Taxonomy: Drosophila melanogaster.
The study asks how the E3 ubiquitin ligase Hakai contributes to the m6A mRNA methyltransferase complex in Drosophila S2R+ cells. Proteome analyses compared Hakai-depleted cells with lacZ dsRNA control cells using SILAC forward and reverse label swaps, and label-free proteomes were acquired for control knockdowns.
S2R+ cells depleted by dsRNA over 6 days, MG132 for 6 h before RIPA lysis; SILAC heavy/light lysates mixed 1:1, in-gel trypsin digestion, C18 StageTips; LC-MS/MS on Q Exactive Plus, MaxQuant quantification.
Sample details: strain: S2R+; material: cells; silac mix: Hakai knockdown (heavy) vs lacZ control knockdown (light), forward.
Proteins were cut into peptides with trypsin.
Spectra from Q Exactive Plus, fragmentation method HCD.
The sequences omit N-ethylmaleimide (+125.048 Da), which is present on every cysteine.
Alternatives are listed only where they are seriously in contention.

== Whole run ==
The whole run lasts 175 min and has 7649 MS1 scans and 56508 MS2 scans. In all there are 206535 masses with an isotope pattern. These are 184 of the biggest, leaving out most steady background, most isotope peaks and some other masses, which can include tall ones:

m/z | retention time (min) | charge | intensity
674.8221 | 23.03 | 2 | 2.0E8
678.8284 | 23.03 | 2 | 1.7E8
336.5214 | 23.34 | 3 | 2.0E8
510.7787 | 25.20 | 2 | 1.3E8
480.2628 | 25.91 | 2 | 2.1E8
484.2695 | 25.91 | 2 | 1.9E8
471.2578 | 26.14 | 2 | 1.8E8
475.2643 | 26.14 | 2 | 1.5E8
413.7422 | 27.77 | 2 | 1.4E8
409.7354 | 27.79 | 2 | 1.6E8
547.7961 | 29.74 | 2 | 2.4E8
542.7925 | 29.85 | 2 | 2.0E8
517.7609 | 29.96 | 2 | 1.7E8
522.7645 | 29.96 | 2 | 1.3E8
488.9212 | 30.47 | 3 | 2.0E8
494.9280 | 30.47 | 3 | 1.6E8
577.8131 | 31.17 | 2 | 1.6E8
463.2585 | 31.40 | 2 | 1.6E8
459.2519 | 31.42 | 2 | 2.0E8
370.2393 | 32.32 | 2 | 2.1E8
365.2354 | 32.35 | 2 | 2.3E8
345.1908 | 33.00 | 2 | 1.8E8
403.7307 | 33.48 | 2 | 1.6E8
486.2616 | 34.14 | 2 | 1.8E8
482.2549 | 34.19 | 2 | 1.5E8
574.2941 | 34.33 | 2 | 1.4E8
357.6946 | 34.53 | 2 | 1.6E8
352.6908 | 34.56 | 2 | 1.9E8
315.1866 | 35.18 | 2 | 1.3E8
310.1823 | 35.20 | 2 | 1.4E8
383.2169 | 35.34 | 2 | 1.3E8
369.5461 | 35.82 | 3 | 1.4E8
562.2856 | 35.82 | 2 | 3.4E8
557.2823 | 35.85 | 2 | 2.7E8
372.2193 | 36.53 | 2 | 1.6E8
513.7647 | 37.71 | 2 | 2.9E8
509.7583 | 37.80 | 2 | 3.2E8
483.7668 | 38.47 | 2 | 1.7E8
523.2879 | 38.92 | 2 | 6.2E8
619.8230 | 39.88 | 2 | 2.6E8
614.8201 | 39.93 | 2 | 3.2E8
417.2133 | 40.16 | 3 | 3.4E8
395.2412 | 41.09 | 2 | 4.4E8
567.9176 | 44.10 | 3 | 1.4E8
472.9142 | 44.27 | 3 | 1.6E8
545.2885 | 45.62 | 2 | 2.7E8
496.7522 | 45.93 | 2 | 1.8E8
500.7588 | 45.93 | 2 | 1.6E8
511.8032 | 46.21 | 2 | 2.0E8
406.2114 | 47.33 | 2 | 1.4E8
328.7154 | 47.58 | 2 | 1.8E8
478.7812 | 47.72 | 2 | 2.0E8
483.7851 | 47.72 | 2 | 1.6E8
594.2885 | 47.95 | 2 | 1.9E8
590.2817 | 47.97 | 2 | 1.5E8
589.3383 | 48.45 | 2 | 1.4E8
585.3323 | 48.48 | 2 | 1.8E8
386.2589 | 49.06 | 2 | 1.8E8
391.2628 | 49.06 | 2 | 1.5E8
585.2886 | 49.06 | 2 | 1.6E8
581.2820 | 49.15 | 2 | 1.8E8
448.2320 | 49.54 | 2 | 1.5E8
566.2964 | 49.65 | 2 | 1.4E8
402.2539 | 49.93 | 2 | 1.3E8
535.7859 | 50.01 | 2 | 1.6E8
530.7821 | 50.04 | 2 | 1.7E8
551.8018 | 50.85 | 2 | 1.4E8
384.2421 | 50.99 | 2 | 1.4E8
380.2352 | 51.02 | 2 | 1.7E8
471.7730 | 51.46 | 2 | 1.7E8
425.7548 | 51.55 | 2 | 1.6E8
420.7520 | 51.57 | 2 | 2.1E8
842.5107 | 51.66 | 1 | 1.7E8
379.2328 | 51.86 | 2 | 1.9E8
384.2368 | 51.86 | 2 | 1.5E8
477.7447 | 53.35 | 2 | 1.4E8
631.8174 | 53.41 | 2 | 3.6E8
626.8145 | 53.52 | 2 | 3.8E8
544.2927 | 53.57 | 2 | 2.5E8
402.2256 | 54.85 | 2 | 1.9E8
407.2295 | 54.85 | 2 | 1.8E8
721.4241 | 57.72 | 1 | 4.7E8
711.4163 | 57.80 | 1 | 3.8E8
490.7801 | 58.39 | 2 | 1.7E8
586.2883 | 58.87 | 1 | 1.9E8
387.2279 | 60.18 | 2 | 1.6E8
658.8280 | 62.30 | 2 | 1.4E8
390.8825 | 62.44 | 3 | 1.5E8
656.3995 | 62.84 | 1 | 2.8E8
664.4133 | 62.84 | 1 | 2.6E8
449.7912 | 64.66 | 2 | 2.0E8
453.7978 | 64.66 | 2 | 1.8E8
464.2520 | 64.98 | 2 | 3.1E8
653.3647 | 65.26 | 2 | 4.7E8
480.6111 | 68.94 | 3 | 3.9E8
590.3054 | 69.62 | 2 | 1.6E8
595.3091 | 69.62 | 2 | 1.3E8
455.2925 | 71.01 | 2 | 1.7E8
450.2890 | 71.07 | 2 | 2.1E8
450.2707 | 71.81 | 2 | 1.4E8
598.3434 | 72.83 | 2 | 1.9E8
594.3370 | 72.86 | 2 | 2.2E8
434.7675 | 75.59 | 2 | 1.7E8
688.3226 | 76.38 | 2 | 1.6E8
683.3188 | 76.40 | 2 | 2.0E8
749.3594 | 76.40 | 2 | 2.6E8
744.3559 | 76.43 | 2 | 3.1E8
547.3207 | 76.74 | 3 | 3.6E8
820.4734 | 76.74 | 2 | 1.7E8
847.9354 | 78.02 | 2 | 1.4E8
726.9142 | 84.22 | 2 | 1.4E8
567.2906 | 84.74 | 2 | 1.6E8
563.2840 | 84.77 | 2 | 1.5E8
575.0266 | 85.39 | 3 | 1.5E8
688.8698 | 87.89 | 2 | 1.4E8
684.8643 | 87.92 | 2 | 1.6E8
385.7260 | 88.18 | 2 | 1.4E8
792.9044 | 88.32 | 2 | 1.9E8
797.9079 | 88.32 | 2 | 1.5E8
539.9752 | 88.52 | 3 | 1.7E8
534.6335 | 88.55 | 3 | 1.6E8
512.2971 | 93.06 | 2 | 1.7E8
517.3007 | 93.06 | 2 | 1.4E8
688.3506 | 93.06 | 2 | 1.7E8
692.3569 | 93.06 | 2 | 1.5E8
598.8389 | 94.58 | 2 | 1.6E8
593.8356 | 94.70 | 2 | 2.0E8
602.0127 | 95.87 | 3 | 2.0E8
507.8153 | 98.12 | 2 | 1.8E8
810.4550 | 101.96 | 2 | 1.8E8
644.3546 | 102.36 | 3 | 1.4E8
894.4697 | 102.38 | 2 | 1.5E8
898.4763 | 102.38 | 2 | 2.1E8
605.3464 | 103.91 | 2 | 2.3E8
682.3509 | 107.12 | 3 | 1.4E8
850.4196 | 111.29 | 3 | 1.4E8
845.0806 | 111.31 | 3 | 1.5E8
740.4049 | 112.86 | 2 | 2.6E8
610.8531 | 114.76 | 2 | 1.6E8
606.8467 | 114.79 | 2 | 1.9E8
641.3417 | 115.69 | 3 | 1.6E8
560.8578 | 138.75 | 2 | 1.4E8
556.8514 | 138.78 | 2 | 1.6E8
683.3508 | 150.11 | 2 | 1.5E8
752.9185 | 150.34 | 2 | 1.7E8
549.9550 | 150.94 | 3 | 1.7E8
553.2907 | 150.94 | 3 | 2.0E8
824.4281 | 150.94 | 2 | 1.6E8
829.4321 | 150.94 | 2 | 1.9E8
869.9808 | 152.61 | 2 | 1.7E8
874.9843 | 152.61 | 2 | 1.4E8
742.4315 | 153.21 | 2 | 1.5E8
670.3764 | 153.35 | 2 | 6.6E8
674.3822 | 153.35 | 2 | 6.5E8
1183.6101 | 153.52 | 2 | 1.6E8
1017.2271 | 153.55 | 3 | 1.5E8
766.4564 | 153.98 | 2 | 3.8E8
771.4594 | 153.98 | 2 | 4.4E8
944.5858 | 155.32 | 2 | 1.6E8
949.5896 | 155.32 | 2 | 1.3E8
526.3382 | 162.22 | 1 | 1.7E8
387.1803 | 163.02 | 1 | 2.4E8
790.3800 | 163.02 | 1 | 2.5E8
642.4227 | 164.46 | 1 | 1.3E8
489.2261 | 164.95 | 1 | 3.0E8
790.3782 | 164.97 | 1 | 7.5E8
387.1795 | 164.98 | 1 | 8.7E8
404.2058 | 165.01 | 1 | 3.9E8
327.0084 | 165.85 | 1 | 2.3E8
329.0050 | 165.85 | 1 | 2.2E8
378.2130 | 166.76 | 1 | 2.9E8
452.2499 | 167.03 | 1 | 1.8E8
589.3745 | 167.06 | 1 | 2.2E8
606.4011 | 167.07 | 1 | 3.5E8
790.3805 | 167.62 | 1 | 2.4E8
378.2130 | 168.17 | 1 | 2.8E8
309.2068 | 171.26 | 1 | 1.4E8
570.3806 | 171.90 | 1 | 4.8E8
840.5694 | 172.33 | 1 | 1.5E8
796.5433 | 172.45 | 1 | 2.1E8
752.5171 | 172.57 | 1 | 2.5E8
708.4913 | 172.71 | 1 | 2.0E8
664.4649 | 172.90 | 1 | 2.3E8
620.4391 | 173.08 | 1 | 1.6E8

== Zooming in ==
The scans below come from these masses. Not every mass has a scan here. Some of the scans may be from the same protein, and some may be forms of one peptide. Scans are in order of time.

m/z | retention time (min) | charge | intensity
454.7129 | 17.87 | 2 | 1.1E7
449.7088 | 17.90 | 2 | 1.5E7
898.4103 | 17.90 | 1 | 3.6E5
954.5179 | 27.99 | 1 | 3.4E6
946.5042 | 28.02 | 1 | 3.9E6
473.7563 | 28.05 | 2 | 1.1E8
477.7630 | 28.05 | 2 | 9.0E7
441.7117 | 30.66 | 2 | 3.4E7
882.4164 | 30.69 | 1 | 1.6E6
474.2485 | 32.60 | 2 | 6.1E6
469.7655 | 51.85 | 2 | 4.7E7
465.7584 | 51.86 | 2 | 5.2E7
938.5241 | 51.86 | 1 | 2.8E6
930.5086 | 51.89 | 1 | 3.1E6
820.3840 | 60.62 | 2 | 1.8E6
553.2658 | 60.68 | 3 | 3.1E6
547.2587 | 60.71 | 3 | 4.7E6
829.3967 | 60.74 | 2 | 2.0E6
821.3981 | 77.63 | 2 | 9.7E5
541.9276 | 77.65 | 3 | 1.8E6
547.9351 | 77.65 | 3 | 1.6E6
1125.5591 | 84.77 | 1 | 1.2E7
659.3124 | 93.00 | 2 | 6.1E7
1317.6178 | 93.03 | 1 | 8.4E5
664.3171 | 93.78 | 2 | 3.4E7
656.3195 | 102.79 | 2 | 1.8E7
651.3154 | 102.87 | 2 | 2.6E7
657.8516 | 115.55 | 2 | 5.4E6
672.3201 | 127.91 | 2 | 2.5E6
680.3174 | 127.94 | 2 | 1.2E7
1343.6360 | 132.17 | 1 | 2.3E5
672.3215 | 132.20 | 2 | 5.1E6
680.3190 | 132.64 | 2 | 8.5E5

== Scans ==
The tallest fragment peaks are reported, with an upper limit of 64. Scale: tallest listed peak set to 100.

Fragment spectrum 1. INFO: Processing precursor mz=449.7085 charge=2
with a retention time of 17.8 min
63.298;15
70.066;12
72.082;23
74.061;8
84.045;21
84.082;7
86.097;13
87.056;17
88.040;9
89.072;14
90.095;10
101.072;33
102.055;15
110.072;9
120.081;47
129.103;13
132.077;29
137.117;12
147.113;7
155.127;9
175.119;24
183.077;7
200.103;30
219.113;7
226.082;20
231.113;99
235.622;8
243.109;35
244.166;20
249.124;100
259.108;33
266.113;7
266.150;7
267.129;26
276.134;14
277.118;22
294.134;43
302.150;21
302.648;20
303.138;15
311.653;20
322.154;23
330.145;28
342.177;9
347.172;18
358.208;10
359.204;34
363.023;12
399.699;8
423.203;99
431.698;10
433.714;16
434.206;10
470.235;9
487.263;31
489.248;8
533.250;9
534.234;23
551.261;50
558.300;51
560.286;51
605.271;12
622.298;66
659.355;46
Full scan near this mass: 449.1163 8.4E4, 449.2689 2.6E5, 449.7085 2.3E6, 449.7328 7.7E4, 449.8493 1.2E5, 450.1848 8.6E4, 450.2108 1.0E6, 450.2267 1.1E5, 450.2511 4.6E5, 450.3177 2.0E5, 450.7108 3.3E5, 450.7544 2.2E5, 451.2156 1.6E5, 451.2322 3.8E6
Assigned peaks:
175.119: y1
322.154: y2
423.203: y3
551.261: y4
276.134: y4++
622.298: y5
311.653: y5++
277.118: b2
359.204: y3-CH4SO
487.263: y4-CH4SO
533.250: y4-H2O
534.234: y4-NH3
267.129: y4-H2O++
558.300: y5-CH4SO
605.271: y5-NH3
302.648: y5-H2O++
303.138: y5-NH3++
259.108: b2-H2O
330.145: b3-H2O
102.055: a1
249.124: a2
200.103: internal AQ
219.113: internal FA
347.172: internal FAQ
74.061: immonium T
84.045: immonium E-H2O
101.072: immonium Q
120.081: immonium F
Rank 1: EFAQTM(ox)R (99%)
From: T-complex protein 1 subunit theta (CCT8, Q7K3J0)

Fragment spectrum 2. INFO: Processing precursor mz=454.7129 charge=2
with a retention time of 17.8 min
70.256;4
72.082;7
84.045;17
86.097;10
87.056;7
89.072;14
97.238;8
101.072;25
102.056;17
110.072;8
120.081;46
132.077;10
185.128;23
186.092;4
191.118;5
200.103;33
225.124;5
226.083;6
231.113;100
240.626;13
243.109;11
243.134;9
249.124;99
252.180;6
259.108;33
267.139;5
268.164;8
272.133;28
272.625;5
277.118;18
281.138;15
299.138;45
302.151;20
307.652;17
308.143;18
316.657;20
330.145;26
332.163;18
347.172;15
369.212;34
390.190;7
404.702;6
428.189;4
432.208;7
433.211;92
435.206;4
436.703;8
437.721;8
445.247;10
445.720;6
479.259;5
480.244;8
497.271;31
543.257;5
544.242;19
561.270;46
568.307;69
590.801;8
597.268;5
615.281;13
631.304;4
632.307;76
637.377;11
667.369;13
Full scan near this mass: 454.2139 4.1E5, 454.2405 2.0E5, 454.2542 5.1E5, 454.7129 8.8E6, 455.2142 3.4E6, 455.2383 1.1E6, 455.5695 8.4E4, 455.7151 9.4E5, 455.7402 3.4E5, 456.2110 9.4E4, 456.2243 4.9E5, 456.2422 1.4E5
Compared with scan 1, this peptide measures about 10.01 Da heavier. The peaks in common include that scan's b2. Shifted by that mass, divided by the ion's charge: scan 1's y1 to 185.128, y2 to 332.163, y3 to 433.211, y4 to 561.270, y4++ to 281.138.
Assigned peaks:
185.128: y1
332.163: y2
433.211: y3
561.270: y4
281.138: y4++
632.307: y5
316.657: y5++
390.190: y6++
277.118: b2
268.164: y2-CH4SO
369.212: y3-CH4SO
497.271: y4-CH4SO
543.257: y4-H2O
544.242: y4-NH3
272.133: y4-H2O++
272.625: y4-NH3++
568.307: y5-CH4SO
615.281: y5-NH3
307.652: y5-H2O++
308.143: y5-NH3++
259.108: b2-H2O
330.145: b3-H2O
102.056: a1
249.124: a2
200.103: internal AQ
347.172: internal FAQ
84.045: immonium E-H2O
101.072: immonium Q
120.081: immonium F
Rank 1: EFAQTM(ox)R(+10) (99%)
From: T-complex protein 1 subunit theta (CCT8, Q7K3J0)

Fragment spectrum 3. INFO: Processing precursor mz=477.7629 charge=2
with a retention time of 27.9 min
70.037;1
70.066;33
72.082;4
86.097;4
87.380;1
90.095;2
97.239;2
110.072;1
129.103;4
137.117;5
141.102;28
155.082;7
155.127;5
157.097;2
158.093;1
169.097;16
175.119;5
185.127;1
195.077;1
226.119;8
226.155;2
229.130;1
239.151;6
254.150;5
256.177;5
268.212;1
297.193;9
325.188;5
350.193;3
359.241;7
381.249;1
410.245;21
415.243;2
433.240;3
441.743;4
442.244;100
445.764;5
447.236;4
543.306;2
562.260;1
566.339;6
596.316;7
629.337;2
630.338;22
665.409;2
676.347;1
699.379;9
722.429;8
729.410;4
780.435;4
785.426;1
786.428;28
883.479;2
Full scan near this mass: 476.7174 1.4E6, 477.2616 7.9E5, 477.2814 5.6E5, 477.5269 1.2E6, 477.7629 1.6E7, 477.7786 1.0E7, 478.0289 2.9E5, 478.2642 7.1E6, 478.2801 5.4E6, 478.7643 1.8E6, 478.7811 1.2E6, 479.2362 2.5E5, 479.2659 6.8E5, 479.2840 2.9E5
Assigned peaks:
155.127: y1
268.212: y2
415.243: y3
543.306: y4
630.338: y5
729.410: y6
786.428: y7
883.479: y8
442.244: y8++
169.097: b2
226.119: b3
325.188: b4
137.117: y1-H2O
566.339: y5-CH4SO
665.409: y6-CH4SO
722.429: y7-CH4SO
410.245: y8-CH4SO++
433.240: y8-H2O++
141.102: a2
297.193: a4
445.764: p-CH4SO++
129.103: internal GV-CO
155.082: internal PG
157.097: internal GV
254.150: internal PGV
70.066: immonium P
72.082: immonium V
86.097: immonium L/I
Rank 1: APGVSQM(ox)LK(+8) (99%)
From: T-complex protein 1 subunit theta (CCT8, Q7K3J0)

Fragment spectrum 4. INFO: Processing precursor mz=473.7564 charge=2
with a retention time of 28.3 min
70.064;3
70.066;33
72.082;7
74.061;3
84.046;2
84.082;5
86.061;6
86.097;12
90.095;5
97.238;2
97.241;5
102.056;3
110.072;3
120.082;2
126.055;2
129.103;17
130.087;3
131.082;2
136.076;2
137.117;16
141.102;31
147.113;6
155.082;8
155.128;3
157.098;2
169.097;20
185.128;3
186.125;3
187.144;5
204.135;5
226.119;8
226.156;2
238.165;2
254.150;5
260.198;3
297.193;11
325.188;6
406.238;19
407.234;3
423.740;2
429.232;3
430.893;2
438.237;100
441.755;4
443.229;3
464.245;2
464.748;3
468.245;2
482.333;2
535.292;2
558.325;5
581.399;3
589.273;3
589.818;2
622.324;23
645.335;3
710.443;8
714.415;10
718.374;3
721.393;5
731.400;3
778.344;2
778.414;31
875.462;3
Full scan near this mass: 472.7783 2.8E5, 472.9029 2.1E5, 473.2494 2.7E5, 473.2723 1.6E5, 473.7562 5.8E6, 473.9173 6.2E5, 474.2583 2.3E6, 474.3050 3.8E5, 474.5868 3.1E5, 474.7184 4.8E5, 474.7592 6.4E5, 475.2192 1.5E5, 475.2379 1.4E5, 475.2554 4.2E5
Compared with scan 3, the neutral mass is about 8.01 Da lighter. The peaks in common include that scan's b2, b3 and b4. Moved by the same mass: scan 3's y1 to 147.113, y2 to 260.198, y3 to 407.234, y4 to 535.292, y5 to 622.324.
Assigned peaks:
147.113: y1
260.198: y2
407.234: y3
535.292: y4
622.324: y5
721.393: y6
778.414: y7
875.462: y8
438.237: y8++
169.097: b2
226.119: b3
325.188: b4
129.103: y1-H2O
130.087: y1-NH3
558.325: y5-CH4SO
714.415: y7-CH4SO
406.238: y8-CH4SO++
429.232: y8-H2O++
141.102: a2
297.193: a4
441.755: p-CH4SO++
464.748: p-H2O++
155.082: internal PG
157.098: internal GV
254.150: internal PGV
70.064: immonium P
72.082: immonium V
84.046: immonium Q-NH3
84.082: immonium K-NH3
86.097: immonium L/I
Rank 1: APGVSQM(ox)LK (99%)
From: T-complex protein 1 subunit theta (CCT8, Q7K3J0)

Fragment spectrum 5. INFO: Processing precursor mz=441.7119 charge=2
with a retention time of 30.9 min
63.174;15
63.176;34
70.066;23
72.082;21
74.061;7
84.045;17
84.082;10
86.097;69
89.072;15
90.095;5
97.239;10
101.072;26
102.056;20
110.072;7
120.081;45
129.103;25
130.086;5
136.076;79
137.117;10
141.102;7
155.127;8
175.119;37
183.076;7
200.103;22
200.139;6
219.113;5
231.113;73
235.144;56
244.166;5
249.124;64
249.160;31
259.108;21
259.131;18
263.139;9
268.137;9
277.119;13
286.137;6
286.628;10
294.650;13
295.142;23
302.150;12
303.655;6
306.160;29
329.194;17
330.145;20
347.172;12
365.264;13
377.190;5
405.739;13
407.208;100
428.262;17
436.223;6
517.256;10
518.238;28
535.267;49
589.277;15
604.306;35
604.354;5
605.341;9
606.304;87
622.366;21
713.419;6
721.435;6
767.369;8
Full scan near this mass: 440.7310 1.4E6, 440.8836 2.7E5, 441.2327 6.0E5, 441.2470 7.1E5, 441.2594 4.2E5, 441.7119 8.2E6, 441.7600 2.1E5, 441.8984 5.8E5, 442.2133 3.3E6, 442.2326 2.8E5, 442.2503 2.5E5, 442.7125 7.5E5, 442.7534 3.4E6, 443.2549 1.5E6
Compared with scan 1, this peptide measures about 15.99 Da lighter. Shared peaks include that scan's b2 and y1. Shifted by that mass, divided by the ion's charge: that scan's y2 to 306.160, y3 to 407.208, y4 to 535.267, y4++ to 268.137, y5 to 606.304.
Assigned peaks:
175.119: y1
306.160: y2
407.208: y3
535.267: y4
268.137: y4++
606.304: y5
303.655: y5++
377.190: y6++
277.119: b2
517.256: y4-H2O
518.238: y4-NH3
259.131: y4-H2O++
589.277: y5-NH3
294.650: y5-H2O++
295.142: y5-NH3++
259.108: b2-H2O
330.145: b3-H2O
102.056: a1
249.124: a2
200.103: internal AQ
219.113: internal FA
347.172: internal FAQ
74.061: immonium T
84.045: immonium E-H2O
101.072: immonium Q
120.081: immonium F
Rank 1: EFAQTMR (99%)
From: T-complex protein 1 subunit theta (CCT8, Q7K3J0)

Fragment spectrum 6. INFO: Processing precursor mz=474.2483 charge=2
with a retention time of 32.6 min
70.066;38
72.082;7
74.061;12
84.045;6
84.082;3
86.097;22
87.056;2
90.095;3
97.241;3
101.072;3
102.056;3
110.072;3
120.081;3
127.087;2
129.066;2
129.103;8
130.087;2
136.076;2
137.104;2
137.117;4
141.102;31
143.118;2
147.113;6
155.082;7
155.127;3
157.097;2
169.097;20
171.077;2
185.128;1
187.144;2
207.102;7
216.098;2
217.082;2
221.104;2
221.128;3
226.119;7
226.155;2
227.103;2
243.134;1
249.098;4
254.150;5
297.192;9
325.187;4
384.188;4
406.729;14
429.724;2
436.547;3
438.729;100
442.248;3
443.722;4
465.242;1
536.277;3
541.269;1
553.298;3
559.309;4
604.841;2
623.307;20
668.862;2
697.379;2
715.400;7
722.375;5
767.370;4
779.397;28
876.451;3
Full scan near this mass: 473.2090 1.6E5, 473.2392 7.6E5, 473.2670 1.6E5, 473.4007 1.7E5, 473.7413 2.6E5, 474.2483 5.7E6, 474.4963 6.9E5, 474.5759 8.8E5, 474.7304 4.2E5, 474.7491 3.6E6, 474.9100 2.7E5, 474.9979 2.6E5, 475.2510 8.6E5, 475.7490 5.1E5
Compared with scan 4, this peptide measures about 0.98 Da heavier. Shared peaks include that scan's b2, b3, b4 and y1. Shifted by that mass: that scan's y4 to 536.277, y5 to 623.307, y6 to 722.375, y7 to 779.397, y8 to 876.451.
Assigned peaks:
147.113: y1
536.277: y4
623.307: y5
722.375: y6
779.397: y7
876.451: y8
438.729: y8++
169.097: b2
226.119: b3
325.187: b4
129.103: y1-H2O
130.087: y1-NH3
559.309: y5-CH4SO
715.400: y7-CH4SO
406.729: y8-CH4SO++
429.724: y8-H2O++
141.102: a2
297.192: a4
442.248: p-CH4SO++
465.242: p-H2O++
127.087: internal PG-CO
155.082: internal PG
157.097: internal GV
217.082: internal SQ(deam)
254.150: internal PGV
70.066: immonium P
72.082: immonium V
84.082: immonium K-NH3
86.097: immonium L/I
Rank 1: APGVSQ(deam)M(ox)LK (98%)
From: T-complex protein 1 subunit theta (CCT8, Q7K3J0)

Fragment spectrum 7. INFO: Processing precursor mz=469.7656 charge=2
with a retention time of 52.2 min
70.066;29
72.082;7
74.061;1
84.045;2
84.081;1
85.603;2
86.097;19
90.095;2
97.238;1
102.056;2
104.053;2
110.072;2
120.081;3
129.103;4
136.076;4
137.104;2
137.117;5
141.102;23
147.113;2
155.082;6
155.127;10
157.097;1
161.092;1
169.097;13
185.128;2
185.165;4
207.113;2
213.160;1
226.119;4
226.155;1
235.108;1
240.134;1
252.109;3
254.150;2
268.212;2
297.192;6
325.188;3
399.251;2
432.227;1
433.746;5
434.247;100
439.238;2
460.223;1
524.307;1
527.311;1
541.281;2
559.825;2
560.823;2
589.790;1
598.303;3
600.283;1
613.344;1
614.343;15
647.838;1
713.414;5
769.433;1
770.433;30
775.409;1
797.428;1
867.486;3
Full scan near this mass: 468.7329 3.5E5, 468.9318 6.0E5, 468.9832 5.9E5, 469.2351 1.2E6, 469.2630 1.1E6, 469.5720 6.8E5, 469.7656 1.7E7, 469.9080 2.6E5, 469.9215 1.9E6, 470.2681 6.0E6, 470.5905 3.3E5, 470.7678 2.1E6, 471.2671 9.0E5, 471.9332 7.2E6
Against scan 3, this peptide measures about 15.99 Da lighter. Recurring here: scan 3's b2, b3, b4, y1 and y2. Shifted by that mass: that scan's y3 to 399.251, y4 to 527.311, y5 to 614.343, y6 to 713.414, y7 to 770.433.
Assigned peaks:
155.127: y1
268.212: y2
399.251: y3
527.311: y4
614.343: y5
713.414: y6
770.433: y7
867.486: y8
434.247: y8++
169.097: b2
226.119: b3
325.188: b4
137.117: y1-H2O
141.102: a2
297.192: a4
129.103: internal GV-CO
155.082: internal PG
157.097: internal GV
254.150: internal PGV
460.223: internal SQML
600.283: internal PGVSQM
70.066: immonium P
72.082: immonium V
84.045: immonium Q-NH3
86.097: immonium L/I
104.053: immonium M
Rank 1: APGVSQMLK(+8) (99%)
From: T-complex protein 1 subunit theta (CCT8, Q7K3J0)

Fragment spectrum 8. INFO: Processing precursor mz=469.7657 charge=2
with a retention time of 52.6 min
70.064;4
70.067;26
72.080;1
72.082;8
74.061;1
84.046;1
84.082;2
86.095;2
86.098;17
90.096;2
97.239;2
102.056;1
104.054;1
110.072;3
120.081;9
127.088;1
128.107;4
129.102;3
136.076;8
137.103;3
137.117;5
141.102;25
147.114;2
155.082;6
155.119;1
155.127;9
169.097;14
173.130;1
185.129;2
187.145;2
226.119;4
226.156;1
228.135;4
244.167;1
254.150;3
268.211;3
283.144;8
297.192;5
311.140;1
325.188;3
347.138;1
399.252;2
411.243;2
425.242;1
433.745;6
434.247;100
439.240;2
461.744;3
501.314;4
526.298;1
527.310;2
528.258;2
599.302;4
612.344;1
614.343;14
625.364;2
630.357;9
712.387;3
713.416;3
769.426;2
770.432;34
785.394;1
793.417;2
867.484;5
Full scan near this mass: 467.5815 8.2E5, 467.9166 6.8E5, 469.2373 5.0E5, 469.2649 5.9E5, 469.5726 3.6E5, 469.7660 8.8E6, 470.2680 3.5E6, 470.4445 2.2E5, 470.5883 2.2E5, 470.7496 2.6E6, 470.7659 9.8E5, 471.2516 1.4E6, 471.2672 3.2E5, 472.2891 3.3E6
The same precursor as scan 7 and at about the same time. Shared peaks include that scan's y2, y3, y4, y5, y6, y7, y8 and y8++.
Assigned peaks:
155.127: y1
268.211: y2
399.252: y3
527.310: y4
614.343: y5
713.416: y6
770.432: y7
867.484: y8
434.247: y8++
169.097: b2
226.119: b3
325.188: b4
137.117: y1-H2O
425.242: y8-H2O++
141.102: a2
297.192: a4
127.088: internal PG-CO
155.082: internal PG
254.150: internal PGV
347.138: internal SQM
70.064: immonium P
72.080: immonium V
84.046: immonium Q-NH3
86.098: immonium L/I
104.054: immonium M
Rank 1: APGVSQMLK(+8) (99%)
From: T-complex protein 1 subunit theta (CCT8, Q7K3J0)

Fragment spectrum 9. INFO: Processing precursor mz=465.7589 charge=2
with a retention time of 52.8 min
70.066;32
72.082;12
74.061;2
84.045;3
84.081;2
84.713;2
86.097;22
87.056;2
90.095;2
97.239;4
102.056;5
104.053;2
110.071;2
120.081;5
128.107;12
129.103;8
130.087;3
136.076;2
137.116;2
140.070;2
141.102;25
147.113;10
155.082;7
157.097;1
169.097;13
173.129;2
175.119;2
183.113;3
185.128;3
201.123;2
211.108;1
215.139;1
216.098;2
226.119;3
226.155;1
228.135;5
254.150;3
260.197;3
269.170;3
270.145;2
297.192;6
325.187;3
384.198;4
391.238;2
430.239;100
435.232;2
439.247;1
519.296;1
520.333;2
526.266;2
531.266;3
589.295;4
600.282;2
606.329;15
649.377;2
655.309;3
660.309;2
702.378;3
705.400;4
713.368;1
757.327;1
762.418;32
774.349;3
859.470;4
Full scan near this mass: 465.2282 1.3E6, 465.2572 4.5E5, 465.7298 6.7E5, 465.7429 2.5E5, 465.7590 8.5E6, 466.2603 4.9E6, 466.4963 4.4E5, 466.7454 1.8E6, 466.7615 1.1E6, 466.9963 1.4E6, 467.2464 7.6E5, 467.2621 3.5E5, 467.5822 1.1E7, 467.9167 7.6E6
Compared with scan 7, this peptide measures about 8.01 Da lighter. Recurring here: scan 7's b2, b3 and b4. Shifted by that mass: that scan's y1 to 147.113, y2 to 260.197, y3 to 391.238, y4 to 519.296, y5 to 606.329.
Assigned peaks:
147.113: y1
260.197: y2
391.238: y3
519.296: y4
606.329: y5
705.400: y6
762.418: y7
859.470: y8
430.239: y8++
169.097: b2
226.119: b3
325.187: b4
129.103: y1-H2O
130.087: y1-NH3
141.102: a2
297.192: a4
155.082: internal PG
157.097: internal GV
216.098: internal SQ
254.150: internal PGV
600.282: internal PGVSQM
70.066: immonium P
72.082: immonium V
84.045: immonium Q-NH3
84.081: immonium K-NH3
86.097: immonium L/I
104.053: immonium M
Rank 1: APGVSQMLK (99%)
From: T-complex protein 1 subunit theta (CCT8, Q7K3J0)

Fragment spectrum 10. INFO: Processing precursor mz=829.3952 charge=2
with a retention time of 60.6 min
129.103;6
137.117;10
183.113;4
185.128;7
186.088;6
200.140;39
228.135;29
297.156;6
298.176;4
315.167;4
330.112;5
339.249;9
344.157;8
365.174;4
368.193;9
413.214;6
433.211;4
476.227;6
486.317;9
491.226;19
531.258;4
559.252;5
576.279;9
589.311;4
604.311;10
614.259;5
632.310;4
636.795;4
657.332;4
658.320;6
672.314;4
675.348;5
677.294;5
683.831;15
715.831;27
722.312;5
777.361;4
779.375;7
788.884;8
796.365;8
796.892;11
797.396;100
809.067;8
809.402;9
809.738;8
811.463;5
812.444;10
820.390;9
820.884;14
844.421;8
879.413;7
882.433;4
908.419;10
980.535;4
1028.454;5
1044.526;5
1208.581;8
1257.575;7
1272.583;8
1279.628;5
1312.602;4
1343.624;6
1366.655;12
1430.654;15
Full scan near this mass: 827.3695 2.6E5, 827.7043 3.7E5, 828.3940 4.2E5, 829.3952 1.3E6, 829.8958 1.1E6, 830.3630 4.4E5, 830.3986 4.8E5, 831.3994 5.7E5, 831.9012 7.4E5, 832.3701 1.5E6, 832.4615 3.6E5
Compared with scan 2, the neutral mass is about 749.36 Da heavier. The peaks in common include that scan's y1, y3 and y5.
Assigned peaks:
185.128: y1
433.211: y3
632.310: y5
779.375: y6
908.419: y7
1044.526: y8
1272.583: y9
636.795: y9++
1343.624: y10
672.314: y10++
1430.654: y11
715.831: y11++
228.135: b2
315.167: b3
614.259: b5
879.413: b7
844.421: y7-CH4SO
980.535: y8-CH4SO
1208.581: y9-CH4SO
1279.628: y10-CH4SO
1366.655: y11-CH4SO
683.831: y11-CH4SO++
297.156: b3-H2O
368.193: b4-H2O
200.140: a2
797.396: p-CH4SO++
820.390: p-H2O++
820.884: p-NH3++
Rank 1: NISACK(+8)EFAQTM(ox)R(+10) (99%)
From: T-complex protein 1 subunit theta (CCT8, Q7K3J0)

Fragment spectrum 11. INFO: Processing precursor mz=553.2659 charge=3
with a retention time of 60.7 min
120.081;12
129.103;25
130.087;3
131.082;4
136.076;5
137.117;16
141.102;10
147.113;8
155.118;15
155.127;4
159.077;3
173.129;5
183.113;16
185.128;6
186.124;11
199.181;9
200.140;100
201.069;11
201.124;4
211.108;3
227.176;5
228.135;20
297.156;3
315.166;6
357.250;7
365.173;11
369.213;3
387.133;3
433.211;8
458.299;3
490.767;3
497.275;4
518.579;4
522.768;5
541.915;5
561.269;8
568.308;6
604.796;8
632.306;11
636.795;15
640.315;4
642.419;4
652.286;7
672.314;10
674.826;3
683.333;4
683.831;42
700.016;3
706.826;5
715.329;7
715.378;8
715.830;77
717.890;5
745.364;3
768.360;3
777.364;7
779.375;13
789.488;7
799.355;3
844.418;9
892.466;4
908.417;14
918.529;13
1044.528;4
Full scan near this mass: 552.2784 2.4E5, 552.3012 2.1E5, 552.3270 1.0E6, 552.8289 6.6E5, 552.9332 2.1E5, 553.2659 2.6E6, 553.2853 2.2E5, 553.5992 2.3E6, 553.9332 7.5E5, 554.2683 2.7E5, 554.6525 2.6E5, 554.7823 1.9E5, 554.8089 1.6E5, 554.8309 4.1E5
The same neutral mass as scan 10, at another charge and at about the same time. Recurring here: scan 10's y3, y5, y6, y7, y8, y9++, y10++ and y11++.
Assigned peaks:
185.128: y1
433.211: y3
561.269: y4
632.306: y5
779.375: y6
908.417: y7
1044.528: y8
522.768: y8++
636.795: y9++
672.314: y10++
715.830: y11++
228.135: b2
315.166: b3
369.213: y3-CH4SO
568.308: y5-CH4SO
715.378: y6-CH4SO
844.418: y7-CH4SO
490.767: y8-CH4SO++
604.796: y9-CH4SO++
640.315: y10-CH4SO++
683.831: y11-CH4SO++
706.826: y11-H2O++
211.108: b2-NH3
297.156: b3-H2O
200.140: a2
131.082: internal SA-CO
159.077: internal SA
173.129: internal IS-CO
183.113: internal IS-H2O
201.124: internal IS
365.173: internal CK(+8)
387.133: internal SAC
120.081: immonium F
Rank 1: NISACK(+8)EFAQTM(ox)R(+10) (99%)
From: T-complex protein 1 subunit theta (CCT8, Q7K3J0)

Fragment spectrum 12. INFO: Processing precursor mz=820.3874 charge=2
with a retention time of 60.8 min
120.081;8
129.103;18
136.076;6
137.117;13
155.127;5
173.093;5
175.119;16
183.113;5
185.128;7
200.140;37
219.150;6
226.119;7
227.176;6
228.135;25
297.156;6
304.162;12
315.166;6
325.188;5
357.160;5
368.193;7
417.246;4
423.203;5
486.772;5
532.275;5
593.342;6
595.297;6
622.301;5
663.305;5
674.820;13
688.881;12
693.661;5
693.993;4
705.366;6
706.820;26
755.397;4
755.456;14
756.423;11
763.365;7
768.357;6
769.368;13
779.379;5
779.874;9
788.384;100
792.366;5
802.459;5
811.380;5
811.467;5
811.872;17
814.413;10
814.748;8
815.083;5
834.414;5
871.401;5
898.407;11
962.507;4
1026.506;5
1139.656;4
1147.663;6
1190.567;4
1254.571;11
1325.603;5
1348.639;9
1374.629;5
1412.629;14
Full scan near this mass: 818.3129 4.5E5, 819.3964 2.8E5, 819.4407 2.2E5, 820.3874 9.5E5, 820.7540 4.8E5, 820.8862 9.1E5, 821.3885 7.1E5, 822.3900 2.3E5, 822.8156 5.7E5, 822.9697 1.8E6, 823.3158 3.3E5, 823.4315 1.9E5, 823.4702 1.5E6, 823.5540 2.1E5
Compared with scan 1, the neutral mass is about 741.36 Da heavier. The peaks in common include scan 1's y1, y3 and y5.
Assigned peaks:
175.119: y1
423.203: y3
622.301: y5
769.368: y6
898.407: y7
1026.506: y8
1254.571: y9
1325.603: y10
663.305: y10++
1412.629: y11
706.820: y11++
763.365: y12++
228.135: b2
315.166: b3
871.401: b7
705.366: y6-CH4SO
834.414: y7-CH4SO
962.507: y8-CH4SO
1190.567: y9-CH4SO
1348.639: y11-CH4SO
674.820: y11-CH4SO++
297.156: b3-H2O
368.193: b4-H2O
200.140: a2
788.384: p-CH4SO++
811.380: p-H2O++
811.872: p-NH3++
120.081: immonium F
Rank 1: NISACKEFAQTM(ox)R (99%)
From: T-complex protein 1 subunit theta (CCT8, Q7K3J0)

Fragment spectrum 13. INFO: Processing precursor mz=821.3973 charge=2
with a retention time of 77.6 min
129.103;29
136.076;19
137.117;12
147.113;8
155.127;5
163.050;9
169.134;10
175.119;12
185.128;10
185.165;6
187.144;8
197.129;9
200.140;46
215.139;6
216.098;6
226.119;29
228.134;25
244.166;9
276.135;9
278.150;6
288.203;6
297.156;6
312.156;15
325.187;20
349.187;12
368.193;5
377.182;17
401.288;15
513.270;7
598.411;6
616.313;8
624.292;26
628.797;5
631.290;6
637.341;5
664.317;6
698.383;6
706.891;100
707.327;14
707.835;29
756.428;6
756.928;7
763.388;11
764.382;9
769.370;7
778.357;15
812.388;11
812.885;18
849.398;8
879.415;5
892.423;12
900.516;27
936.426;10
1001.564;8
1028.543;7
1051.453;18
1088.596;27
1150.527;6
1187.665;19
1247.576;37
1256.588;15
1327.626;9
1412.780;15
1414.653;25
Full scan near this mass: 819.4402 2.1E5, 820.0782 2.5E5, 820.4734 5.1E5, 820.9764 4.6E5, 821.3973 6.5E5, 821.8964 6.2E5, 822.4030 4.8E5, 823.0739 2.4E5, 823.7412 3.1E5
Relative to scan 10, the neutral mass is about 16.00 Da lighter. The peaks in common include scan 10's b2, b7 and y1. Moved by the same mass: scan 10's y5 to 616.313, y6 to 763.388, y7 to 892.423, y8 to 1028.543, y9 to 1256.588.
Assigned peaks:
185.128: y1
616.313: y5
763.388: y6
892.423: y7
1028.543: y8
1256.588: y9
628.797: y9++
1327.626: y10
664.317: y10++
1414.653: y11
707.835: y11++
764.382: y12++
228.134: b2
879.415: b7
297.156: b3-H2O
368.193: b4-H2O
200.140: a2
812.388: p-H2O++
812.885: p-NH3++
Rank 1: NISACK(+8)EFAQTMR(+10) (99%)
From: T-complex protein 1 subunit theta (CCT8, Q7K3J0)

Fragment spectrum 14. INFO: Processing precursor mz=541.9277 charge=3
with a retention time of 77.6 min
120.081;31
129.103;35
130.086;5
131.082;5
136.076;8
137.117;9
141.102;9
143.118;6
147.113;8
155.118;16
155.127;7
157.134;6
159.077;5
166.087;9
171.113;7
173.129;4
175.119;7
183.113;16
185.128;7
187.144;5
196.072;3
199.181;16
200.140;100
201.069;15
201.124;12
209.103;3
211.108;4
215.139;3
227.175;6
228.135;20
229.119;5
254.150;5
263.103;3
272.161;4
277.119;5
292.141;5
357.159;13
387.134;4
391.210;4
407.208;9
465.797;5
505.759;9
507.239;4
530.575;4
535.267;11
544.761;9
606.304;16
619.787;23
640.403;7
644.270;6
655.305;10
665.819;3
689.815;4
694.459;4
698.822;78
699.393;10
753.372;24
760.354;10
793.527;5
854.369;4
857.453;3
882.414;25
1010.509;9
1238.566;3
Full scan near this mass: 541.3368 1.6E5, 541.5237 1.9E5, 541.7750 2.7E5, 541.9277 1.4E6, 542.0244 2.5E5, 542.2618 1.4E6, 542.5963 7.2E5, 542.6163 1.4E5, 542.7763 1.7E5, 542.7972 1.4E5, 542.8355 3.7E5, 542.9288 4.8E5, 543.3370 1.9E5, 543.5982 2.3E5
Compared with scan 12, this peptide measures about 16.00 Da lighter. Shared peaks include scan 12's b2 and y1. Moved by the same mass: scan 12's y3 to 407.208, y5 to 606.304, y6 to 753.372, y7 to 882.414, y8 to 1010.509.
Assigned peaks:
175.119: y1
407.208: y3
535.267: y4
606.304: y5
753.372: y6
882.414: y7
1010.509: y8
505.759: y8++
1238.566: y9
619.787: y9++
655.305: y10++
698.822: y11++
228.135: b2
689.815: y11-H2O++
211.108: b2-NH3
854.369: b7-NH3
200.140: a2
131.082: internal SA-CO
159.077: internal SA
173.129: internal IS-CO
183.113: internal IS-H2O
201.124: internal IS
254.150: internal ISA-H2O
272.161: internal ISA
277.119: internal EF
357.159: internal CK
387.134: internal SAC
120.081: immonium F
Rank 1: NISACKEFAQTMR (99%)
From: T-complex protein 1 subunit theta (CCT8, Q7K3J0)

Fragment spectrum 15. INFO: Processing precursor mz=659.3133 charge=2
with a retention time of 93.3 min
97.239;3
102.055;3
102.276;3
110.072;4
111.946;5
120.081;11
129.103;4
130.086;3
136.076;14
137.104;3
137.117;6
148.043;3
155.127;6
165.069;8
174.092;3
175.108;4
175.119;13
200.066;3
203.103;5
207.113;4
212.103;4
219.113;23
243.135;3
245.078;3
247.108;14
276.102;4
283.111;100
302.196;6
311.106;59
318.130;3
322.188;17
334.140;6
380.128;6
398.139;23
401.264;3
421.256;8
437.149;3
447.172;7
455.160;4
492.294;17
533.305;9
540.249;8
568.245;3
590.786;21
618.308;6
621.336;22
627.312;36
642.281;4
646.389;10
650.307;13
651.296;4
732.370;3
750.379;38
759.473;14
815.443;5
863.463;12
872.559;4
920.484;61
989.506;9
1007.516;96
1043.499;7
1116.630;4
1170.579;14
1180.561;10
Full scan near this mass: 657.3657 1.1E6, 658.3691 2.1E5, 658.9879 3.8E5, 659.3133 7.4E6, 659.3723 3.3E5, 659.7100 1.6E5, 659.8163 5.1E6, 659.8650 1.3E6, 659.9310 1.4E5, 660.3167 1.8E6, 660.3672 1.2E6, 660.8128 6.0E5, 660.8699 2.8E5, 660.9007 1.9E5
Assigned peaks:
175.119: y1
322.188: y2
421.256: y3
492.294: y4
621.336: y5
750.379: y6
863.463: y7
920.484: y8
1007.516: y9
1170.579: y10
311.106: b2
398.139: b3
455.160: b4
568.245: b5
732.370: y6-H2O
989.506: y9-H2O
247.108: b2-CH4SO
334.140: b3-CH4SO
380.128: b3-H2O
437.149: b4-H2O
283.111: a2
540.249: a5
627.312: p-CH4SO++
650.307: p-H2O++
243.135: internal LE
102.055: immonium E
120.081: immonium F
136.076: immonium Y
Rank 1: M(ox)YSGLEEAVFR (99%)
From: T-complex protein 1 subunit theta (CCT8, Q7K3J0)

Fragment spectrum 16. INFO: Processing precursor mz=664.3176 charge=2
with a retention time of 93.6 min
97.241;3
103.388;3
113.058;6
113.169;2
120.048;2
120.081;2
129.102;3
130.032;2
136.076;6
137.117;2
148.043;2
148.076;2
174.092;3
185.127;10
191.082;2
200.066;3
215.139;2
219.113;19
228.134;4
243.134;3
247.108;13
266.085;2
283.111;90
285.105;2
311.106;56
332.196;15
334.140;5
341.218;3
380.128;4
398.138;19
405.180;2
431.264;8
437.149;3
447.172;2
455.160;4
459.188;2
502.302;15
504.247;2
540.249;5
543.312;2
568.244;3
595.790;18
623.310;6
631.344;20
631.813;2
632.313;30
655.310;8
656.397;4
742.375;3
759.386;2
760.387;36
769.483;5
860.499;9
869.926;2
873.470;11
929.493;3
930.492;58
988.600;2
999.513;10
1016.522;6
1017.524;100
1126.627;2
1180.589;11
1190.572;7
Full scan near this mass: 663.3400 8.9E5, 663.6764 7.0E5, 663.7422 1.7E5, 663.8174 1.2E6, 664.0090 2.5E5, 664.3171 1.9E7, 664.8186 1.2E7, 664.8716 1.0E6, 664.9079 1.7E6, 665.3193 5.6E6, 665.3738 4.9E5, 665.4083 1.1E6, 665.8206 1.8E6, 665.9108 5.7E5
Against scan 15, the neutral mass is about 10.01 Da heavier. The peaks in common include that scan's b2, b3, b4 and b5. Moved by the same mass: that scan's y1 to 185.127, y2 to 332.196, y3 to 431.264, y4 to 502.302, y5 to 631.344.
Assigned peaks:
185.127: y1
332.196: y2
431.264: y3
502.302: y4
631.344: y5
760.387: y6
873.470: y7
930.492: y8
1017.524: y9
1180.589: y10
311.106: b2
398.138: b3
455.160: b4
568.244: b5
742.375: y6-H2O
999.513: y9-H2O
247.108: b2-CH4SO
334.140: b3-CH4SO
380.128: b3-H2O
437.149: b4-H2O
504.247: b5-CH4SO
120.048: a1
283.111: a2
540.249: a5
632.313: p-CH4SO++
655.310: p-H2O++
215.139: internal LE-CO
243.134: internal LE
120.081: immonium F
136.076: immonium Y
Rank 1: M(ox)YSGLEEAVFR(+10) (99%)
From: T-complex protein 1 subunit theta (CCT8, Q7K3J0)

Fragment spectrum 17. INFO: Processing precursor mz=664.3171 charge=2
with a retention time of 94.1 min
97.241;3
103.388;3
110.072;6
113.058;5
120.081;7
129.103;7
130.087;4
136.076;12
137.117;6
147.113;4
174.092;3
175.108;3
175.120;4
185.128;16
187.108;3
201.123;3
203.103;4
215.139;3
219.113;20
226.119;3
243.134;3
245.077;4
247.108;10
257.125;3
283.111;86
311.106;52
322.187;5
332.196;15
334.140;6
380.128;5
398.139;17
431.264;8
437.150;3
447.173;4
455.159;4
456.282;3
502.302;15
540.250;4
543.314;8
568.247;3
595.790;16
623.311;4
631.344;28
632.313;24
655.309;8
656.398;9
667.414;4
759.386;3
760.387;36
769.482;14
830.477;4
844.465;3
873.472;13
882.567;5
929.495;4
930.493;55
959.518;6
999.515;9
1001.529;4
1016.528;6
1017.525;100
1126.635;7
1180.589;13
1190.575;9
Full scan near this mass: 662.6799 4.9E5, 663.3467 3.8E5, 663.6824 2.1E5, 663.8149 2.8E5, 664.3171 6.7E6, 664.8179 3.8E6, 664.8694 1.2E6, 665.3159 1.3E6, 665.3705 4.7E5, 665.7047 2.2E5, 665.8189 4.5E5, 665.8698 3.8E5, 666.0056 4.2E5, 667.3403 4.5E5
Same precursor as scan 16 and at about the same time. Shared peaks include that scan's y3, y4, y5, y6, y7, y8, y9 and y10.
Assigned peaks:
185.128: y1
332.196: y2
431.264: y3
502.302: y4
631.344: y5
760.387: y6
873.472: y7
930.493: y8
1017.525: y9
1180.589: y10
311.106: b2
398.139: b3
455.159: b4
568.247: b5
999.515: y9-H2O
247.108: b2-CH4SO
334.140: b3-CH4SO
380.128: b3-H2O
437.150: b4-H2O
283.111: a2
540.250: a5
632.313: p-CH4SO++
655.309: p-H2O++
215.139: internal LE-CO
243.134: internal LE
120.081: immonium F
136.076: immonium Y
Rank 1: M(ox)YSGLEEAVFR(+10) (99%)
From: T-complex protein 1 subunit theta (CCT8, Q7K3J0)

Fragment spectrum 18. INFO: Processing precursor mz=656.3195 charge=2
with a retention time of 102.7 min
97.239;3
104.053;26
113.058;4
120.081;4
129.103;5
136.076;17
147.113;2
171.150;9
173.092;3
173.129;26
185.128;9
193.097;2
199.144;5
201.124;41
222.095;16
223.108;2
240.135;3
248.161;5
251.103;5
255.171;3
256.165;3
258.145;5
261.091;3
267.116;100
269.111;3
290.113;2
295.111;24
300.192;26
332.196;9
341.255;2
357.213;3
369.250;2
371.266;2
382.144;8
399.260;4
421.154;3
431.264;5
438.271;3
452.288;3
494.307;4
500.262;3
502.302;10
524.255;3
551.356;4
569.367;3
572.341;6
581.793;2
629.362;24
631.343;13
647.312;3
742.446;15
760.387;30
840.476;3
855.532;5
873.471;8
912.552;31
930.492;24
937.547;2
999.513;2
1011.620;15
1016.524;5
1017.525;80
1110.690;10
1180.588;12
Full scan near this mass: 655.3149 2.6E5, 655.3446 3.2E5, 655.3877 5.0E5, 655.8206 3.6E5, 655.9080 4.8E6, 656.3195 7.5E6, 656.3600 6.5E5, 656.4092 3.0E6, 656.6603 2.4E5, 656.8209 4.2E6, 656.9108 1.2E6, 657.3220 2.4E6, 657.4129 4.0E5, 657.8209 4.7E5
Against scan 17, the neutral mass is about 16.00 Da lighter. Shared peaks include scan 17's y3, y4, y5, y6, y7, y8, y9 and y10. Shifted by that mass: scan 17's b2 to 295.111, b3 to 382.144.
Assigned peaks:
185.128: y1
332.196: y2
431.264: y3
502.302: y4
631.343: y5
760.387: y6
873.471: y7
930.492: y8
1017.525: y9
1180.588: y10
295.111: b2
382.144: b3
999.513: y9-H2O
500.262: y9-H2O++
581.793: y10-H2O++
421.154: b4-H2O
267.116: a2
647.312: p-H2O++
223.108: internal YS-CO
240.135: internal SGL-H2O
251.103: internal YS
258.145: internal SGL
104.053: immonium M
120.081: immonium F
136.076: immonium Y
Rank 1: MYSGLEEAVFR(+10) (99%)
From: T-complex protein 1 subunit theta (CCT8, Q7K3J0)

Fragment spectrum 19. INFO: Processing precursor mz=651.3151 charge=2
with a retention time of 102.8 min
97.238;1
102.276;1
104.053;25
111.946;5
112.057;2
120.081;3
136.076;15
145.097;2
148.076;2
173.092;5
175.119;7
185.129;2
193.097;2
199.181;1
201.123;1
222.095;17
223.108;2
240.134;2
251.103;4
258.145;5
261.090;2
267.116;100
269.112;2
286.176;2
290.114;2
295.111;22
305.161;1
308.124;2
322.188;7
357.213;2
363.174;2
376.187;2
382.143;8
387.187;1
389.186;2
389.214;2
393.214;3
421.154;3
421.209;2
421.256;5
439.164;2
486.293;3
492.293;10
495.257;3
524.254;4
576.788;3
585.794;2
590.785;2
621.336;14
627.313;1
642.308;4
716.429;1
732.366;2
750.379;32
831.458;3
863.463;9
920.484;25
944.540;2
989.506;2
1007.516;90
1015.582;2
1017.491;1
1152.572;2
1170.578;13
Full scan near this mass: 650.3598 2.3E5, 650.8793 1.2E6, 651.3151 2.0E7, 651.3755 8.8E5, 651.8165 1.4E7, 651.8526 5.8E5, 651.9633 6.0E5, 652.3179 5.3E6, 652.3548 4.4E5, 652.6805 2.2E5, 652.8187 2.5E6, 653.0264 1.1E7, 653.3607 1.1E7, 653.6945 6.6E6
Against scan 18, this peptide measures about 10.01 Da lighter. Shared peaks include scan 18's b2 and b3. Moved by the same mass: scan 18's y1 to 175.119, y2 to 322.188, y3 to 421.256, y4 to 492.293, y5 to 621.336.
Assigned peaks:
175.119: y1
322.188: y2
421.256: y3
492.293: y4
621.336: y5
750.379: y6
863.463: y7
920.484: y8
1007.516: y9
1170.578: y10
585.794: y10++
295.111: b2
382.143: b3
439.164: b4
305.161: y2-NH3
732.366: y6-H2O
989.506: y9-H2O
495.257: y9-H2O++
1152.572: y10-H2O
576.788: y10-H2O++
421.154: b4-H2O
267.116: a2
642.308: p-H2O++
223.108: internal YS-CO
240.134: internal SGL-H2O
251.103: internal YS
258.145: internal SGL
290.114: internal YSG-H2O
308.124: internal YSG
387.187: internal SGLE
421.209: internal YSGL
104.053: immonium M
120.081: immonium F
136.076: immonium Y
Rank 1: MYSGLEEAVFR (99%)
From: T-complex protein 1 subunit theta (CCT8, Q7K3J0)

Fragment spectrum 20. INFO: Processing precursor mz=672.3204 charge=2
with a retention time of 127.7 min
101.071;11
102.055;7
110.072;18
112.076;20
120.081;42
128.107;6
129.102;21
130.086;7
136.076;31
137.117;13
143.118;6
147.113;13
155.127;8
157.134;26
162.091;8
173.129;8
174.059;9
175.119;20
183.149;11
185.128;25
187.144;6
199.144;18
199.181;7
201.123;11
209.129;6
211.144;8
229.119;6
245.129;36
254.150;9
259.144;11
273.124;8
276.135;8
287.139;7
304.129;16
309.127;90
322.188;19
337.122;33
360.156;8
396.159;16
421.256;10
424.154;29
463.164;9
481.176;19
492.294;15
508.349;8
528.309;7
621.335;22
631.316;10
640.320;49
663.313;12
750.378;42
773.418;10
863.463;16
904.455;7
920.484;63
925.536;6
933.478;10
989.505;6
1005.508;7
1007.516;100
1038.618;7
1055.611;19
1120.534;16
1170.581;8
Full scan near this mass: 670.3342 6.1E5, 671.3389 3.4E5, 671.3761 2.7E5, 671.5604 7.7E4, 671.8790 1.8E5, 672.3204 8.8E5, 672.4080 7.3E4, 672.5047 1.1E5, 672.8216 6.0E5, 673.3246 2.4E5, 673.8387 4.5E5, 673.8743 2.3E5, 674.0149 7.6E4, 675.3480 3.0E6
Compared with scan 19, this peptide measures about 42.01 Da heavier. Recurring here: that scan's y3, y4, y5, y6, y7, y8, y9 and y10. Shifted by that mass: that scan's b2 to 337.122, b3 to 424.154, b4 to 481.176.
Assigned peaks:
175.119: y1
322.188: y2
421.256: y3
492.294: y4
621.335: y5
750.378: y6
863.463: y7
920.484: y8
1007.516: y9
1170.581: y10
174.059: b1
337.122: b2
424.154: b3
481.176: b4
989.505: y9-H2O
463.164: b4-H2O
309.127: a2
396.159: a3
663.313: p-H2O++
102.055: immonium E
120.081: immonium F
136.076: immonium Y
Rank 1: (ac)-MYSGLEEAVFR (85%); or something unlisted (15%)
From: T-complex protein 1 subunit theta (CCT8, Q7K3J0)

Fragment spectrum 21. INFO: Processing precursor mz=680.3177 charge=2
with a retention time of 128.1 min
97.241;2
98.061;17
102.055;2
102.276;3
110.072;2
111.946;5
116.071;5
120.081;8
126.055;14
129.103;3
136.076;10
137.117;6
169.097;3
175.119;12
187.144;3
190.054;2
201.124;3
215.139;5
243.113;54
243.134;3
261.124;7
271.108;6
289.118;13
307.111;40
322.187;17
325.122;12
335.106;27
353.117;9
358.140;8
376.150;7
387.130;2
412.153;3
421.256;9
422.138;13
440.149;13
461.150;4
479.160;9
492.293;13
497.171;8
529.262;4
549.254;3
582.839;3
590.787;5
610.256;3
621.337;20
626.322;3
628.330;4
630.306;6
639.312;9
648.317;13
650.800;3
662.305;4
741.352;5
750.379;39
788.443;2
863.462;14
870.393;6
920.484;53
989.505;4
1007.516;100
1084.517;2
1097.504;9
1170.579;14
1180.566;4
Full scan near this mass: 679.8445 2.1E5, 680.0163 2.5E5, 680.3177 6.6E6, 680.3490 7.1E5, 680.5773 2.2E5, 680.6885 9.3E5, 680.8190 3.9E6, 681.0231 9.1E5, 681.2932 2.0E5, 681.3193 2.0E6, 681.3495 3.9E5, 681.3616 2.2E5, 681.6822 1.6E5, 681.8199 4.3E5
Relative to scan 20, the neutral mass is about 15.99 Da heavier. The peaks in common include that scan's y3, y4, y5, y6, y7, y8, y9 and y10. Shifted by that mass: that scan's b1 to 190.054, b2 to 353.117, b3 to 440.149, b4 to 497.171.
Assigned peaks:
175.119: y1
322.187: y2
421.256: y3
492.293: y4
621.337: y5
750.379: y6
863.462: y7
920.484: y8
1007.516: y9
1170.579: y10
190.054: b1
353.117: b2
440.149: b3
497.171: b4
610.256: b5
989.505: y9-H2O
289.118: b2-CH4SO
335.106: b2-H2O
376.150: b3-CH4SO
422.138: b3-H2O
479.160: b4-H2O
325.122: a2
412.153: a3
648.317: p-CH4SO++
215.139: internal LE-CO
243.134: internal LE
102.055: immonium E
120.081: immonium F
136.076: immonium Y
Rank 1: (ac)-M(ox)YSGLEEAVFR (90%)
From: T-complex protein 1 subunit theta (CCT8, Q7K3J0)

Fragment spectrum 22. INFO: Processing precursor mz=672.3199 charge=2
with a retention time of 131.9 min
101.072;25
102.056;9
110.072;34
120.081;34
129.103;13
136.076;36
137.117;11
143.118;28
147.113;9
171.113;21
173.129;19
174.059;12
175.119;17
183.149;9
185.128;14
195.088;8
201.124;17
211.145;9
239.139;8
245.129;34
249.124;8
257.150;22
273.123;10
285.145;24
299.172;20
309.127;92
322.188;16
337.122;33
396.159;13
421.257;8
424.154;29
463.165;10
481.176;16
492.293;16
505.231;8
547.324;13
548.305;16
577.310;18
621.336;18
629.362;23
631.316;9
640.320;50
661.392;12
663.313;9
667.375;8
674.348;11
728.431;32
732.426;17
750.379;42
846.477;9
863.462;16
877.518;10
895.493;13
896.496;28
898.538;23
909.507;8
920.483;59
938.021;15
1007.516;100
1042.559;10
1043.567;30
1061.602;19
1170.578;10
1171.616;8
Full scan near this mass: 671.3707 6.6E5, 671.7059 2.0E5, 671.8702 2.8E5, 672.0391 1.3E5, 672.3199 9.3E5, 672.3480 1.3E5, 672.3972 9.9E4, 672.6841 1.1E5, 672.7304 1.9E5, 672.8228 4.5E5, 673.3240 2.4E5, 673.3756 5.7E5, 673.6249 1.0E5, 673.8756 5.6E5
Same precursor as scan 20, but 4 min later. Shared peaks include that scan's y3, y4, y5, y6, y7, y8, y9 and y10.
Assigned peaks:
175.119: y1
322.188: y2
421.257: y3
492.293: y4
621.336: y5
750.379: y6
863.462: y7
920.483: y8
1007.516: y9
1170.578: y10
174.059: b1
337.122: b2
424.154: b3
481.176: b4
463.165: b4-H2O
309.127: a2
396.159: a3
663.313: p-H2O++
143.118: internal GL-CO
171.113: internal GL
102.056: immonium E
120.081: immonium F
136.076: immonium Y
Rank 1: (ac)-MYSGLEEAVFR (85%); or something unlisted (15%)
From: T-complex protein 1 subunit theta (CCT8, Q7K3J0)

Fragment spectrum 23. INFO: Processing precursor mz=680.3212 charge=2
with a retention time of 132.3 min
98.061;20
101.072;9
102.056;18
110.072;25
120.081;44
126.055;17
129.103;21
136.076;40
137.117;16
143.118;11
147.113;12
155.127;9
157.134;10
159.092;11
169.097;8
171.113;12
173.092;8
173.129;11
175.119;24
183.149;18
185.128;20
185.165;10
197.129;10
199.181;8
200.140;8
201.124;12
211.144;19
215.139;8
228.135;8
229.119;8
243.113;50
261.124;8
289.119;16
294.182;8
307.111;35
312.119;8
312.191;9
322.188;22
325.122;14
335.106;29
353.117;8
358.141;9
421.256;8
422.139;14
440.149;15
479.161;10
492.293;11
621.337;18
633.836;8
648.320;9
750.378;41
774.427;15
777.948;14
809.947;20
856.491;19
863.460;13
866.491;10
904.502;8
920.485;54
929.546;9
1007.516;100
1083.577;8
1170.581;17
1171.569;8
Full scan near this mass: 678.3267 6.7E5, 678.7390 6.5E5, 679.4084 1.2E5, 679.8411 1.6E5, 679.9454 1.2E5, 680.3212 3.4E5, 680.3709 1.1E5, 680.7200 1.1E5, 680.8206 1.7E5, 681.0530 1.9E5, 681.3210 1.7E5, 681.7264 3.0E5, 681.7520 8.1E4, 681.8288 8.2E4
The same precursor as scan 21, but 4 min later. The peaks in common include that scan's y3, y4, y5, y6, y7, y8, y9 and y10.
Assigned peaks:
175.119: y1
322.188: y2
421.256: y3
492.293: y4
621.337: y5
750.378: y6
863.460: y7
920.485: y8
1007.516: y9
1170.581: y10
353.117: b2
440.149: b3
289.119: b2-CH4SO
335.106: b2-H2O
422.139: b3-H2O
479.161: b4-H2O
325.122: a2
648.320: p-CH4SO++
143.118: internal GL-CO
171.113: internal GL
102.056: immonium E
120.081: immonium F
136.076: immonium Y
Rank 1: (ac)-M(ox)YSGLEEAVFR (90%)
From: T-complex protein 1 subunit theta (CCT8, Q7K3J0)

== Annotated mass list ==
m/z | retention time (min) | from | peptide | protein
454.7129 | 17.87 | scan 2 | EFAQTM(ox)R(+10) | CCT8
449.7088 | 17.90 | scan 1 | EFAQTM(ox)R | CCT8
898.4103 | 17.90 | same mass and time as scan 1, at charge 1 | EFAQTM(ox)R | CCT8
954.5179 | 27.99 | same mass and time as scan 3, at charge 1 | APGVSQM(ox)LK(+8) | CCT8
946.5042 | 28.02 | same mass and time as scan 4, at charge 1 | APGVSQM(ox)LK | CCT8
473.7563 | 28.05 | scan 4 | APGVSQM(ox)LK | CCT8
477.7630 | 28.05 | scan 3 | APGVSQM(ox)LK(+8) | CCT8
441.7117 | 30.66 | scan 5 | EFAQTMR | CCT8
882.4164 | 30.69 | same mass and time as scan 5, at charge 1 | EFAQTMR | CCT8
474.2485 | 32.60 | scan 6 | APGVSQ(deam)M(ox)LK | CCT8
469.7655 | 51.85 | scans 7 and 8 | APGVSQMLK(+8) | CCT8
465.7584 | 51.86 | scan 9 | APGVSQMLK | CCT8
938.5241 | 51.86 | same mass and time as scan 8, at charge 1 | APGVSQMLK(+8) | CCT8
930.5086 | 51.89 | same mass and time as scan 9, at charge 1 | APGVSQMLK | CCT8
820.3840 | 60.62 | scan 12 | NISACKEFAQTM(ox)R | CCT8
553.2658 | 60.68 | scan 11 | NISACK(+8)EFAQTM(ox)R(+10) | CCT8
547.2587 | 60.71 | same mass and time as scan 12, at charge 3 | NISACKEFAQTM(ox)R | CCT8
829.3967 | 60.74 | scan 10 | NISACK(+8)EFAQTM(ox)R(+10) | CCT8
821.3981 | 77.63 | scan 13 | NISACK(+8)EFAQTMR(+10) | CCT8
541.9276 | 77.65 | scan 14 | NISACKEFAQTMR | CCT8
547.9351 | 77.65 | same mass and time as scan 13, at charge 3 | NISACK(+8)EFAQTMR(+10) | CCT8
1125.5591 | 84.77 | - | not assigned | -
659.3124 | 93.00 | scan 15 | M(ox)YSGLEEAVFR | CCT8
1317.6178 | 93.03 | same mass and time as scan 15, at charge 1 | M(ox)YSGLEEAVFR | CCT8
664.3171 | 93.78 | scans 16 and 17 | M(ox)YSGLEEAVFR(+10) | CCT8
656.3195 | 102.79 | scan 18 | MYSGLEEAVFR(+10) | CCT8
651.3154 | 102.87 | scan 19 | MYSGLEEAVFR | CCT8
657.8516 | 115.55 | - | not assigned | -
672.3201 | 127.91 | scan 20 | (ac)-MYSGLEEAVFR | CCT8
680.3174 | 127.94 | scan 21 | (ac)-M(ox)YSGLEEAVFR | CCT8
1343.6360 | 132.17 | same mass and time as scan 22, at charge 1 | (ac)-MYSGLEEAVFR | CCT8
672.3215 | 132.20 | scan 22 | (ac)-MYSGLEEAVFR | CCT8
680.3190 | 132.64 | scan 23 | (ac)-M(ox)YSGLEEAVFR | CCT8

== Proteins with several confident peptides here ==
- Scans 1, 2, 3, 4, 5, 6, 7, 8, 9, 10, 11, 12, 13, 14, 15, 16, 17, 18, 19, 20, 21, 22 and 23: 4 peptides of T-complex protein 1 subunit theta (CCT8, Q7K3J0). These scans cover residues 8-16 and 21-44 of its 546 residues.